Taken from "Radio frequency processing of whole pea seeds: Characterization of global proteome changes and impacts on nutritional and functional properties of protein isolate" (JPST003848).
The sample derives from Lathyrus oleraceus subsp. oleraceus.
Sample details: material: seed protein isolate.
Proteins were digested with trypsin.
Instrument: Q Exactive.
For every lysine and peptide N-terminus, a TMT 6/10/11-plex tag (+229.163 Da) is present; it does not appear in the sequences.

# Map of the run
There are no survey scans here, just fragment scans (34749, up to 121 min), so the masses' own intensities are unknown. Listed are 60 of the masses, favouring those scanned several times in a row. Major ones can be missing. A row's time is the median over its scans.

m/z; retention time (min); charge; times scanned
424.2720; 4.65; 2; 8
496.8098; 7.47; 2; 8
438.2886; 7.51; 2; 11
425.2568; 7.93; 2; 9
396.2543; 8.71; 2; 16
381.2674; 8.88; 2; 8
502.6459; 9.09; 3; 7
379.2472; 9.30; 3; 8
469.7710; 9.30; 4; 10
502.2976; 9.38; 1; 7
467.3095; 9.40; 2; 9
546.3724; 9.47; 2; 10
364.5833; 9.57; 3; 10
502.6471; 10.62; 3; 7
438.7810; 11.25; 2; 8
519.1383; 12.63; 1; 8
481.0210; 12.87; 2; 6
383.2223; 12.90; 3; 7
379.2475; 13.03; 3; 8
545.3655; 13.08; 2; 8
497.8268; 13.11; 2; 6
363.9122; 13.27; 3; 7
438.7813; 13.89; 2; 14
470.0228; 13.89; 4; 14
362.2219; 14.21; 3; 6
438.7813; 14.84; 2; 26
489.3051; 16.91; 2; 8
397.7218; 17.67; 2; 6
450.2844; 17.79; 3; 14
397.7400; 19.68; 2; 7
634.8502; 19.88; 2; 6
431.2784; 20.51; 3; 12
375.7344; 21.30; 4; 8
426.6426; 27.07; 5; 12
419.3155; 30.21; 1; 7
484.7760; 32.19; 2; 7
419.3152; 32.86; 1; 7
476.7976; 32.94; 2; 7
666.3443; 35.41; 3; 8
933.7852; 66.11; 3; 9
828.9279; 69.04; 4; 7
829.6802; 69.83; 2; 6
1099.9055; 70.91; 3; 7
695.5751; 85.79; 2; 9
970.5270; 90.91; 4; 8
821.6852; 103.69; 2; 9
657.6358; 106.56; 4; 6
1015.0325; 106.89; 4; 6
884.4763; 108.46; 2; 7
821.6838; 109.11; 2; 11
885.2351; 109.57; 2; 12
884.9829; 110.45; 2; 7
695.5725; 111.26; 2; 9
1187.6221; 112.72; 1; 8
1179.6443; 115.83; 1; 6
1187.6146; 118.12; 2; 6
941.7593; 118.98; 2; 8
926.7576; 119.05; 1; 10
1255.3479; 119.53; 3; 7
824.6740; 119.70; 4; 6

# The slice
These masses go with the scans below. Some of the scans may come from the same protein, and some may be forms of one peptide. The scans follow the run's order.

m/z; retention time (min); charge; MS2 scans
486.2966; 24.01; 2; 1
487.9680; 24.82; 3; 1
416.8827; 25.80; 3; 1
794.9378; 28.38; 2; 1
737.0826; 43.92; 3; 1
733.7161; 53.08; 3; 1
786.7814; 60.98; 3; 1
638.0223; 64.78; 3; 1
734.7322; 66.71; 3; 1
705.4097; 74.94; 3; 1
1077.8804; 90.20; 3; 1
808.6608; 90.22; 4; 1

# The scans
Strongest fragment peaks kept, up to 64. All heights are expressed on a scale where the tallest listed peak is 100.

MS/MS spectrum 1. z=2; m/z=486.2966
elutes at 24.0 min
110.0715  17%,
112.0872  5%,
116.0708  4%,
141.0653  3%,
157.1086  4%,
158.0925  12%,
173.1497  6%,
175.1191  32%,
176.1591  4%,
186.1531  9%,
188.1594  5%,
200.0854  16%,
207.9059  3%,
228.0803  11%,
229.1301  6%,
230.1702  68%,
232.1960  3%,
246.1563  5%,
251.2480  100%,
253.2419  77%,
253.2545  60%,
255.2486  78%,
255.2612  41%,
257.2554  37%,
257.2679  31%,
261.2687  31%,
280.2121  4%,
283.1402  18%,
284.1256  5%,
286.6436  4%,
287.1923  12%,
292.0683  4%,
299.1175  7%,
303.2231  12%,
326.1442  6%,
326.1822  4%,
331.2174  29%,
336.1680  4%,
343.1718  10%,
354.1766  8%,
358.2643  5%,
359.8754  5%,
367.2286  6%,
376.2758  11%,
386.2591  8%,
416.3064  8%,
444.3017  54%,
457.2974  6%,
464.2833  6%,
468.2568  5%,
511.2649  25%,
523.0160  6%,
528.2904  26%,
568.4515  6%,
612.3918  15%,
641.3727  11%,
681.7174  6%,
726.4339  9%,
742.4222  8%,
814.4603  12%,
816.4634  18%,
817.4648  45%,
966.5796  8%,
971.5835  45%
Interpretation: TLPANAR - 0.98
Interpreted peaks: 230.1702 is tag ion, 444.3017 is b2+, 971.5835 is parent+, 175.1191 is y1+, 331.2174 is b1+, 528.2904 is y5+, 511.2649 is y5-NH3+, 283.1402 is PAN internal, 612.3918 is b4+, 303.2231 is a1+, 158.0925 is y1-NH3+, 641.3727 is y6+, 343.1718 is y3-NH3+, 726.4339 is b5+, 354.1766 is PANA internal, 416.3064 is a2+, 229.1301 is y2-NH3+, 246.1563 is y2+, 112.0872 is imm(R-NH3), 157.1086 is y1-H2O+

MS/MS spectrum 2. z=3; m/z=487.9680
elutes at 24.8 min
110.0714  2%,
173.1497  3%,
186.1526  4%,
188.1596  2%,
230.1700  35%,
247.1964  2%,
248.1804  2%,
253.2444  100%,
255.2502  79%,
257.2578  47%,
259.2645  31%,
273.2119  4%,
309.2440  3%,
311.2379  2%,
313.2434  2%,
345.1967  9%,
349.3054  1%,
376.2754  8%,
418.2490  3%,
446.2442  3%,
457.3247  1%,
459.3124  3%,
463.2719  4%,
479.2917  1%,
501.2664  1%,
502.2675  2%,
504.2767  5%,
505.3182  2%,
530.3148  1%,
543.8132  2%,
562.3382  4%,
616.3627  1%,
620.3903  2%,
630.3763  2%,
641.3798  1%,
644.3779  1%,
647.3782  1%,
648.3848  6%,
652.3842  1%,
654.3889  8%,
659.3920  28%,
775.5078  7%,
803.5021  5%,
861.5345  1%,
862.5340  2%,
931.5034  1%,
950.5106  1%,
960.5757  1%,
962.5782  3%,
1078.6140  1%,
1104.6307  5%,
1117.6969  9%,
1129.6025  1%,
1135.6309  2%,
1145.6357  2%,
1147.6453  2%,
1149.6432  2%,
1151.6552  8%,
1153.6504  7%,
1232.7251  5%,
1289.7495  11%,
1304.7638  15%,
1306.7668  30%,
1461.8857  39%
Interpretation: DTKPGEK - 0.90
Interpreted peaks: 1461.8857 is parent+, 230.1700 is tag ion, 659.3920 is y4+, 1117.6969 is y6+, 345.1967 is b1+, 376.2754 is y1+, 775.5078 is a3+, 803.5021 is b3+, 562.3382 is y3+, 446.2442 is b2+, 418.2490 is a2+, 505.3182 is y2+, 543.8132 is b6++, 641.3798 is y4-H2O+, 479.2917 is b5++

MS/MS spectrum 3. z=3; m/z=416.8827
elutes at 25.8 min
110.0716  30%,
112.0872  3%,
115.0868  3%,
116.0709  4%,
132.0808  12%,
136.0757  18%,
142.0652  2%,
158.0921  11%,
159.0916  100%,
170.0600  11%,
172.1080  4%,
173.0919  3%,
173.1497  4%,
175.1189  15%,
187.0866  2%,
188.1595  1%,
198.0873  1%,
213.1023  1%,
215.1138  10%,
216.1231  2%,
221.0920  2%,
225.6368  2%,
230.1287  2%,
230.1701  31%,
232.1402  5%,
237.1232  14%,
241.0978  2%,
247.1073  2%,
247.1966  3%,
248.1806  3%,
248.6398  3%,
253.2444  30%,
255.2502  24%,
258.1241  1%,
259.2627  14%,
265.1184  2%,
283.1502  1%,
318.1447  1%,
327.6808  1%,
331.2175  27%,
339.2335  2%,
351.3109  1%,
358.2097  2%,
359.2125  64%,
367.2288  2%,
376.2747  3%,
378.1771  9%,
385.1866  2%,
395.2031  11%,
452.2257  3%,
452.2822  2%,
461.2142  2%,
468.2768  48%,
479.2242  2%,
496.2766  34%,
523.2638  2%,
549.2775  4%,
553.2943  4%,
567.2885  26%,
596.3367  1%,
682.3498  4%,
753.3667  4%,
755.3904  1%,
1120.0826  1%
Interpretation: EHWATYGR - 0.99
Interpreted peaks: 159.0916 is imm(W), 359.2125 is b1+, 468.2768 is a2+, 496.2766 is b2+, 230.1701 is tag ion, 110.0716 is imm(H), 331.2175 is a1+, 567.2885 is y5+, 136.0757 is imm(Y), 175.1189 is y1+, 237.1232 is TY-CO internal, 158.0921 is y1-NH3+, 395.2031 is y3+, 215.1138 is y2-NH3+, 378.1771 is y3-NH3+, 232.1402 is y2+, 682.3498 is b3+, 549.2775 is y5-H2O+, 753.3667 is y6+, 248.6398 is b2++, 173.0919 is AT internal, 112.0872 is imm(R-NH3), 265.1184 is TY internal, 221.0920 is YG internal, 479.2242 is y4-NH3+, 247.1073 is TY-H2O internal, 230.1287 is WA-CO internal, 258.1241 is WA internal

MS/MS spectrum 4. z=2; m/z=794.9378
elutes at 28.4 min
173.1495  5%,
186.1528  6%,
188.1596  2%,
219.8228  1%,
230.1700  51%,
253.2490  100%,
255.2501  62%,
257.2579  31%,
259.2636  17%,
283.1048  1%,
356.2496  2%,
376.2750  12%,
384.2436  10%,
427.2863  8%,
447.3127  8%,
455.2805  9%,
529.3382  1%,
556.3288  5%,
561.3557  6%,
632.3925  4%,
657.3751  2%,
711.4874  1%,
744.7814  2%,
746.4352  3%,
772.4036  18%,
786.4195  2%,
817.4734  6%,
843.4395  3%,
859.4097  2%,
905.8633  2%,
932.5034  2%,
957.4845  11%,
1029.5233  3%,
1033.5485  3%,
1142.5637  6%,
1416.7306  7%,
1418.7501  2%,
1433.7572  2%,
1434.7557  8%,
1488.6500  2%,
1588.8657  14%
Interpretation: PGATTDANANAK - 0.99
Interpreted peaks: 230.1700 is tag ion, 772.4036 is b6+, 1588.8657 is parent+, 376.2750 is y1+, 957.4845 is b8+, 384.2436 is b2+, 455.2805 is b3+, 447.3127 is y2+, 427.2863 is a3+, 817.4734 is y6+, 561.3557 is y3+, 1142.5637 is b10+, 556.3288 is b4+, 632.3925 is y4+, 746.4352 is y5+, 843.4395 is b7+, 1033.5485 is y8+, 356.2496 is a2+, 932.5034 is y7+, 657.3751 is b5+, 786.4195 is parent-NH3++

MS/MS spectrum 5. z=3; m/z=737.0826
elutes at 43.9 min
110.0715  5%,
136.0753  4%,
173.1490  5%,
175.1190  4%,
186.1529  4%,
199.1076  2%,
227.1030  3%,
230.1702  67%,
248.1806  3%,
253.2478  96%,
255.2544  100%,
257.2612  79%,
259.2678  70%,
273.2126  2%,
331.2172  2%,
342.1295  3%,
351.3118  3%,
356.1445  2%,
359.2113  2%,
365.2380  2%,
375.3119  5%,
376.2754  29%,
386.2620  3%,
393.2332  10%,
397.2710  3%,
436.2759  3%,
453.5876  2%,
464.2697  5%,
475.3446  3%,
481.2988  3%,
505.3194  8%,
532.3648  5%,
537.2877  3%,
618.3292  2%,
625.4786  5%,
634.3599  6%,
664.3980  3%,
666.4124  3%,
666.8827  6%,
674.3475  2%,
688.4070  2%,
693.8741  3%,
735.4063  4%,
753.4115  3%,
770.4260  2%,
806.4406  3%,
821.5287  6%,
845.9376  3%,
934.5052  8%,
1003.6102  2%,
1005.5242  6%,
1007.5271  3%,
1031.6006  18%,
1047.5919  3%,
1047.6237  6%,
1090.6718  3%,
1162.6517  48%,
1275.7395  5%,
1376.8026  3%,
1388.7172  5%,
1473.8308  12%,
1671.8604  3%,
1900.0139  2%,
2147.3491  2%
Interpretation: YAKPEDIGAATEEK - 0.99
Interpreted peaks: 230.1702 is tag ion, 1162.6517 is b6+, 376.2754 is y1+, 393.2332 is b1+, 505.3194 is y2+, 934.5052 is y7+, 666.8827 is b8++, 821.5287 is b3+, 1047.6237 is b5+, 634.3599 is y3+, 1388.7172 is y11+, 464.2697 is b2+, 1275.7395 is b7+, 136.0753 is imm(Y), 735.4063 is y4+, 1047.5919 is y8+, 806.4406 is y5+, 436.2759 is a2+, 342.1295 is PED internal, 365.2380 is a1+

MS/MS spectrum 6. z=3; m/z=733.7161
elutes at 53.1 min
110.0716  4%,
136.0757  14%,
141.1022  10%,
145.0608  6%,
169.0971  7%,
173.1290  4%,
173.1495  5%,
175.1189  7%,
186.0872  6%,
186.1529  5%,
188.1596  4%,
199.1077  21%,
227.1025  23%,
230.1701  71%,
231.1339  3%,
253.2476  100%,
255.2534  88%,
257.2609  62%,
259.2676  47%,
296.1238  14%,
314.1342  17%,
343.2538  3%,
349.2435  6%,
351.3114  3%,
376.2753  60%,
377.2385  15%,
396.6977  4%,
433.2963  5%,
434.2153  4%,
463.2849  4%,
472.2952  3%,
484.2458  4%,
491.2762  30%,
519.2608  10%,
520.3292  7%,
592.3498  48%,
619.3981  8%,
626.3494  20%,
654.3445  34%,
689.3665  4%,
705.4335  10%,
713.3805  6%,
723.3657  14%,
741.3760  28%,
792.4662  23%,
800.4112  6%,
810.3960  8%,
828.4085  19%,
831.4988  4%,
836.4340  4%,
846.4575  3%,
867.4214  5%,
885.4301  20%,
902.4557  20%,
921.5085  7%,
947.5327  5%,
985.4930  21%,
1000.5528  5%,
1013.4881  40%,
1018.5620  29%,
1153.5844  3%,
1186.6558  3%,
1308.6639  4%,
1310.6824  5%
Interpretation: FNYSSGQPAPESITDK - 0.99
Interpreted peaks: 230.1701 is tag ion, 376.2753 is y1+, 592.3498 is y3+, 1013.4881 is b7+, 654.3445 is b3+, 491.2762 is b2+, 1018.5620 is y7+, 741.3760 is b4+, 227.1025 is PE internal, 792.4662 is y5+, 985.4930 is a7+, 199.1077 is PE-CO internal, 885.4301 is b6+, 626.3494 is a3+, 828.4085 is b5+, 314.1342 is PES internal, 377.2385 is b1+, 296.1238 is PES-H2O internal, 136.0757 is imm(Y), 723.3657 is b4-H2O+, 141.1022 is PA-CO internal, 705.4335 is y4+, 810.3960 is b5-H2O+, 169.0971 is PA internal, 921.5085 is y6+, 145.0608 is SG internal, 186.0872 is GQ internal, 800.4112 is a5+, 713.3805 is a4+, 349.2435 is a1+, 867.4214 is b6-H2O+, 1000.5528 is y7-H2O+, 463.2849 is a2+, 1186.6558 is y9+

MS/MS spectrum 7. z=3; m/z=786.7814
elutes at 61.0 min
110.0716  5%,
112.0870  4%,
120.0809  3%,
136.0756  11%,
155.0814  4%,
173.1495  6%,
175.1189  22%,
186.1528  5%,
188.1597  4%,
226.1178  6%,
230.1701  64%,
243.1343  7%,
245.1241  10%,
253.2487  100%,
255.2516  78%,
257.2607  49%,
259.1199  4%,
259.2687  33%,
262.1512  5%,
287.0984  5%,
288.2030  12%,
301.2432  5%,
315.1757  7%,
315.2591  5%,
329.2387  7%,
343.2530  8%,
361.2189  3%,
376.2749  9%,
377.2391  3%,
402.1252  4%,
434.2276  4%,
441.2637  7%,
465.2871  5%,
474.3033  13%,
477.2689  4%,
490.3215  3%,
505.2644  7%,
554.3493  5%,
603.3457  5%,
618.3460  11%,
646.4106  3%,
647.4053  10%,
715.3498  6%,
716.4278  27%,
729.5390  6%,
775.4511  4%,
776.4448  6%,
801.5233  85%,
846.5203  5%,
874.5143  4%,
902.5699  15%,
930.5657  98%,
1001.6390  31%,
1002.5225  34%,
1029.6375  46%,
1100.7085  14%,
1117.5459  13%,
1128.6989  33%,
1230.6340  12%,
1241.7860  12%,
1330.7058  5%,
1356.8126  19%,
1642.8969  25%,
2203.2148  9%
Interpretation: VKDEVVLDGNDIELVSR - 0.99
Interpreted peaks: 930.5657 is b4+, 801.5233 is b3+, 230.1701 is tag ion, 1029.6375 is b5+, 1002.5225 is y9+, 1128.6989 is b6+, 1001.6390 is a5+, 716.4278 is y6+, 1642.8969 is b11+, 175.1189 is y1+, 1356.8126 is b8+, 902.5699 is a4+, 1100.7085 is a6+, 1117.5459 is y10+, 474.3033 is y4+, 1230.6340 is y11+, 1241.7860 is b7+, 245.1241 is y2-NH3+, 329.2387 is b1+, 243.1343 is IE internal, 603.3457 is y5+, 262.1512 is y2+, 301.2432 is a1+, 287.0984 is DGN internal, 402.1252 is DGND internal, 112.0870 is imm(R-NH3), 361.2189 is y3+

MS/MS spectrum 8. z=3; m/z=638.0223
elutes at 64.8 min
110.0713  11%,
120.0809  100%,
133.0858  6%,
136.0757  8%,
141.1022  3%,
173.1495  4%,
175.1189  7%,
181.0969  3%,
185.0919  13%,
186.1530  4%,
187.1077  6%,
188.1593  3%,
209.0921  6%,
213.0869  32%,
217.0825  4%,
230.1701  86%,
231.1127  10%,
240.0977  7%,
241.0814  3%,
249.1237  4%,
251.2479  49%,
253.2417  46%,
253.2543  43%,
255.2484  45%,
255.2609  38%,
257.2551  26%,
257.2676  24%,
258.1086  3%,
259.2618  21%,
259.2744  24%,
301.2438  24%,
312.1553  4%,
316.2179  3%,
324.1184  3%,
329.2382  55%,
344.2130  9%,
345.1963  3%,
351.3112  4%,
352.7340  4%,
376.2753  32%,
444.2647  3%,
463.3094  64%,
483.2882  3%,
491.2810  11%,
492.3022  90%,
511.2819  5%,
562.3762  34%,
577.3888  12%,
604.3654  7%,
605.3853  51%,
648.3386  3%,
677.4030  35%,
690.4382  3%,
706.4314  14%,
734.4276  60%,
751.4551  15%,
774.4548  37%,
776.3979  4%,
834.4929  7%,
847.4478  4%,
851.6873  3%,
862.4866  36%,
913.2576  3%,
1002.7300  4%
Interpretation: VYIEQFEPDVSK - 0.99
Interpreted peaks: 120.0809 is imm(F), 492.3022 is b2+, 230.1701 is tag ion, 463.3094 is y2+, 734.4276 is b4+, 329.2382 is b1+, 605.3853 is b3+, 774.4548 is y5+, 862.4866 is b5+, 677.4030 is y4+, 562.3762 is y3+, 376.2753 is y1+, 213.0869 is PD internal, 301.2438 is a1+, 706.4314 is a4+, 185.0919 is PD-CO internal, 577.3888 is a3+, 136.0757 is imm(Y), 240.0977 is EQ-H2O internal, 834.4929 is a5+, 187.1077 is VS internal, 312.1553 is PDV internal, 258.1086 is EQ internal

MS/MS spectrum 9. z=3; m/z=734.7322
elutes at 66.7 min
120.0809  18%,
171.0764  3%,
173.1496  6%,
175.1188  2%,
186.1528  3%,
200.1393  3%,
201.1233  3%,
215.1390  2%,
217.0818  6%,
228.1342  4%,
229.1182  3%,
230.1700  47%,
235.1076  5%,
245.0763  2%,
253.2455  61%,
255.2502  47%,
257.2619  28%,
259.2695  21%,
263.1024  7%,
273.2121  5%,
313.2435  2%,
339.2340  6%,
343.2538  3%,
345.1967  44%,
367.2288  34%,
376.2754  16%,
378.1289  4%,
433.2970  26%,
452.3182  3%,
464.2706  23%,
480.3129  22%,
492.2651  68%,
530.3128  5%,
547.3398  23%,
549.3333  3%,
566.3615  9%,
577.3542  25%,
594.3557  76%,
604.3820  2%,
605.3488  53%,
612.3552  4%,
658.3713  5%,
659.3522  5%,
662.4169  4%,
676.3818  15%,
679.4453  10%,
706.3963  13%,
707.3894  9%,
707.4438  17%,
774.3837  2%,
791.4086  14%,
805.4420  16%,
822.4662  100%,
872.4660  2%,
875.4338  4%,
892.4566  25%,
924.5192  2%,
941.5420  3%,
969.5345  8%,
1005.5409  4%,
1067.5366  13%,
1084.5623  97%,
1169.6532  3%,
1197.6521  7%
Interpretation: HLNLDFDLITDENGK - 0.99
Interpreted peaks: 822.4662 is b5+, 1084.5623 is b7+, 594.3557 is b3+, 230.1700 is tag ion, 367.2288 is b1+, 433.2970 is y2+, 892.4566 is y6+, 547.3398 is y3+, 480.3129 is b2+, 120.0809 is imm(F), 707.4438 is b4+, 376.2754 is y1+, 805.4420 is b5-NH3+, 676.3818 is y4+, 791.4086 is y5+, 706.3963 is b10++, 1067.5366 is b7-NH3+, 679.4453 is a4+, 566.3615 is a3+, 969.5345 is b6+, 1197.6521 is b8+, 263.1024 is DF internal, 339.2340 is a1+, 217.0818 is TD internal, 658.3713 is y4-H2O+, 235.1076 is DF-CO internal, 659.3522 is y4-NH3+, 530.3128 is y3-NH3+, 875.4338 is y6-NH3+, 1005.5409 is y7+, 378.1289 is DFD internal, 228.1342 is LN internal, 941.5420 is a6+, 229.1182 is LD internal, 1169.6532 is a8+, 452.3182 is a2+, 201.1233 is LD-CO internal, 200.1393 is LN-CO internal, 245.0763 is DE internal, 215.1390 is IT internal, 774.3837 is y5-NH3+

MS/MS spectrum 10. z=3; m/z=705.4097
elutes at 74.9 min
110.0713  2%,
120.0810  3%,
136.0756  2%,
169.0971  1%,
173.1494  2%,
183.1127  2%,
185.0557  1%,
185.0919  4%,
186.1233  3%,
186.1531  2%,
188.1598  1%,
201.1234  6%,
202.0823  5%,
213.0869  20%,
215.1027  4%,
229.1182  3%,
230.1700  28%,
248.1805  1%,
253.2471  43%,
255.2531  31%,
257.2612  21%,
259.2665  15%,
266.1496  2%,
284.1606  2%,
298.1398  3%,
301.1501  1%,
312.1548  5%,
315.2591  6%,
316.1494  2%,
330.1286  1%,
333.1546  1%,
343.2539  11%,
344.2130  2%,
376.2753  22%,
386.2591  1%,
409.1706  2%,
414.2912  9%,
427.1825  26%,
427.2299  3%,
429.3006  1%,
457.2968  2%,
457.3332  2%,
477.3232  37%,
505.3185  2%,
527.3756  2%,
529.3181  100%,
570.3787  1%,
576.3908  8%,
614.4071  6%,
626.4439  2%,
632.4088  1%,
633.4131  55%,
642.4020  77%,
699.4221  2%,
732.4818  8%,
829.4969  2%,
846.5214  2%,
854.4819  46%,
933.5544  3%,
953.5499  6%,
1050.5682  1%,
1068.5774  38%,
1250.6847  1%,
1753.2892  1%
Interpretation: IADIPDVDLSNVGVTK - 0.99
Interpreted peaks: 529.3181 is b3+, 642.4020 is b4+, 633.4131 is y4+, 854.4819 is b6+, 1068.5774 is b8+, 477.3232 is y2+, 230.1700 is tag ion, 427.1825 is PDVD internal, 376.2753 is y1+, 213.0869 is PD internal, 343.2539 is b1+, 414.2912 is b2+, 576.3908 is y3+, 732.4818 is y5+, 315.2591 is a1+, 614.4071 is a4+, 953.5499 is b7+, 201.1234 is LS internal, 312.1548 is PDV internal, 202.0823 is SN internal, 215.1027 is DV internal, 185.0919 is PD-CO internal, 298.1398 is DLS-H2O internal, 229.1182 is DI internal, 933.5544 is y7+, 846.5214 is y6+, 183.1127 is LS-H2O internal, 316.1494 is DLS internal, 829.4969 is y6-NH3+, 301.1501 is SNV internal, 1250.6847 is b10-H2O+, 330.1286 is DVD internal, 1050.5682 is b8-H2O+

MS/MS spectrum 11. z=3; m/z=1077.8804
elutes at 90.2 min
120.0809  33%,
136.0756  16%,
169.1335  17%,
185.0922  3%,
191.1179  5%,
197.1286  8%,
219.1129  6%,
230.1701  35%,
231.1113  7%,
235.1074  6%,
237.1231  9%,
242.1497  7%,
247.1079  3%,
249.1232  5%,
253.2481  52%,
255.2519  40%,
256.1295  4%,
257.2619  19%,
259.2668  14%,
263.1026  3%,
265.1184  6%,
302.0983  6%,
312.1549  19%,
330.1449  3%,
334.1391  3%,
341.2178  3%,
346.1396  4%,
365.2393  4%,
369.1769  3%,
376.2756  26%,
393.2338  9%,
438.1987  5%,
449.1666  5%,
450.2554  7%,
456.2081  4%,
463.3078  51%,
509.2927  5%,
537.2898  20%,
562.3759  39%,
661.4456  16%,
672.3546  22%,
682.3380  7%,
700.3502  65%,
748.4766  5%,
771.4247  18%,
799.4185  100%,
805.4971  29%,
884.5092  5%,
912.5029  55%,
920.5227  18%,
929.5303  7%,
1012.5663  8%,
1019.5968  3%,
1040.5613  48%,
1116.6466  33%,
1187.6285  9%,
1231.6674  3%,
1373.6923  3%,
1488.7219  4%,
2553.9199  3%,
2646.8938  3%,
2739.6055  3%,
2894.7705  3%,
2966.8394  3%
Interpretation: YGSYVLQFADDFTYTDPVDGSVVSK - 0.99
Interpreted peaks: 799.4185 is b5+, 700.3502 is b4+, 912.5029 is b6+, 463.3078 is y2+, 1040.5613 is b7+, 562.3759 is y3+, 230.1701 is tag ion, 120.0809 is imm(F), 1116.6466 is y9+, 805.4971 is y6+, 376.2756 is y1+, 672.3546 is a4+, 537.2898 is b3+, 312.1549 is DPV internal, 920.5227 is y7+, 771.4247 is a5+, 169.1335 is PV-CO internal, 136.0756 is imm(Y), 661.4456 is y4+, 393.2338 is b1+, 237.1231 is TY-CO internal, 1187.6285 is b8+, 1012.5663 is a7+, 197.1286 is PV internal, 231.1113 is FT-H2O internal, 242.1497 is LQ internal, 682.3380 is b4-H2O+, 450.2554 is b2+, 219.1129 is FA internal, 302.0983 is ADD internal, 235.1074 is DF-CO internal, 265.1184 is TY internal, 449.1666 is FADD internal, 884.5092 is a6+, 509.2927 is a3+, 249.1232 is FT internal, 748.4766 is y5+, 191.1179 is FA-CO internal, 1488.7219 is b11+, 365.2393 is a1+, 456.2081 is PVDGS internal, 1231.6674 is y10+, 334.1391 is FAD internal, 1019.5968 is y8+, 1373.6923 is b10+, 369.1769 is PVDG internal, 263.1026 is DF internal, 247.1079 is TY-H2O internal, 341.2178 is VLQ internal

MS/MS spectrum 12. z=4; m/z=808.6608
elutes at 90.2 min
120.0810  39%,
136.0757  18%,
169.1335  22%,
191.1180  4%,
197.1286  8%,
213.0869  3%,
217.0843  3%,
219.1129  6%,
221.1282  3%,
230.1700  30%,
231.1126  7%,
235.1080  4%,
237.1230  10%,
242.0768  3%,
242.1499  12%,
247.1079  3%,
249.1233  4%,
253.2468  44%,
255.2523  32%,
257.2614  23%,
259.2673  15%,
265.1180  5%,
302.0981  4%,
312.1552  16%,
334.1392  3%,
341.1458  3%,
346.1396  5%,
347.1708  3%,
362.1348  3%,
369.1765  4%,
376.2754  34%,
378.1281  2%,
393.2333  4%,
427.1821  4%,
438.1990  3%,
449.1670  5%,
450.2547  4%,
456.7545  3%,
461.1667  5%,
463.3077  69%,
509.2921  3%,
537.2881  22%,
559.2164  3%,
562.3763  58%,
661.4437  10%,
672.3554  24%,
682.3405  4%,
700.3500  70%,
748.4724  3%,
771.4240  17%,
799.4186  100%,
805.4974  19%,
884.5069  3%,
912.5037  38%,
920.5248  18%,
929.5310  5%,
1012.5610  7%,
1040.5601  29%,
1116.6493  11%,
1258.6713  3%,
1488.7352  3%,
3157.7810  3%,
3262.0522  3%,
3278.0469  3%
The same neutral mass as scan 11, in a different charge state and at about the same time. Recurring here: that scan's y1+, y2+, y3+, y4+, y5+, y6+, y7+ and y9+.
Interpretation: YGSYVLQFADDFTYTDPVDGSVVSK - 0.99
Interpreted peaks: 799.4186 is b5+, 700.3500 is b4+, 463.3077 is y2+, 562.3763 is y3+, 120.0810 is imm(F), 912.5037 is b6+, 376.2754 is y1+, 230.1700 is tag ion, 1040.5601 is b7+, 672.3554 is a4+, 169.1335 is PV-CO internal, 537.2881 is b3+, 805.4974 is y6+, 136.0757 is imm(Y), 920.5248 is y7+, 771.4240 is a5+, 312.1552 is DPV internal, 242.1499 is LQ internal, 1116.6493 is y9+, 237.1230 is TY-CO internal, 661.4437 is y4+, 197.1286 is PV internal, 1012.5610 is a7+, 231.1126 is FT-H2O internal, 219.1129 is FA internal, 265.1180 is TY internal, 449.1670 is FADD internal, 369.1765 is PVDG internal, 302.0981 is ADD internal, 450.2547 is b2+, 191.1180 is FA-CO internal, 393.2333 is b1+, 682.3405 is b4-H2O+, 249.1233 is FT internal, 427.1821 is DPVD internal, 509.2921 is a3+, 748.4724 is y5+, 334.1392 is FAD internal, 221.1282 is FT-CO internal, 884.5069 is a6+, 1258.6713 is b9+, 213.0869 is DP internal, 347.1708 is QFA internal, 247.1079 is TY-H2O internal, 378.1281 is DDF internal

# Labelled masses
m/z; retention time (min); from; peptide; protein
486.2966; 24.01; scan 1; TLPANAR; DUF7733 domain-containing protein (A0A9D4WNB4)
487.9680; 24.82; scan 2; DTKPGEK; PGMP
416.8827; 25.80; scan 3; EHWATYGR; PGMP
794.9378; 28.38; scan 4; PGATTDANANAK; DUF7733 domain-containing protein (A0A9D4WNB4)
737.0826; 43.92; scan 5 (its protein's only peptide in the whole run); YAKPEDIGAATEEK; E2 ubiquitin-conjugating enzyme (A0A9D5AU18) (rests on one peptide)
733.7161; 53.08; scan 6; FNYSSGQPAPESITDK; PGMP
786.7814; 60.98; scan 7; VKDEVVLDGNDIELVSR; RPL9
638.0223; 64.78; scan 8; VYIEQFEPDVSK; PGMP
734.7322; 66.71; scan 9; HLNLDFDLITDENGK; RPL9
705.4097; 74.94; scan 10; IADIPDVDLSNVGVTK; PGMP
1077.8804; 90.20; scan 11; YGSYVLQFADDFTYTDPVDGSVVSK; PGMP
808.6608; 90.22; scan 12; YGSYVLQFADDFTYTDPVDGSVVSK; PGMP

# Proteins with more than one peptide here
- Scans 1 and 4: 2 peptides of DUF7733 domain-containing protein (KIW84_051905, A0A9D4WNB4). These scans cover residues 84-95 and 265-271 of its 368 residues.
- Scans 2, 3, 6, 8, 10, 11 and 12: 6 peptides of Phosphoglucomutase, chloroplastic (PGMP, Q9SM59). These scans cover residues 198-213, 226-241, 468-474, 484-491, 527-551 and 580-591 of its 626 residues.
- Scans 7 and 9: 2 peptides of Large ribosomal subunit protein uL6 (RPL9, P30707). These scans cover residues 40-54 and 142-158 of its 193 residues.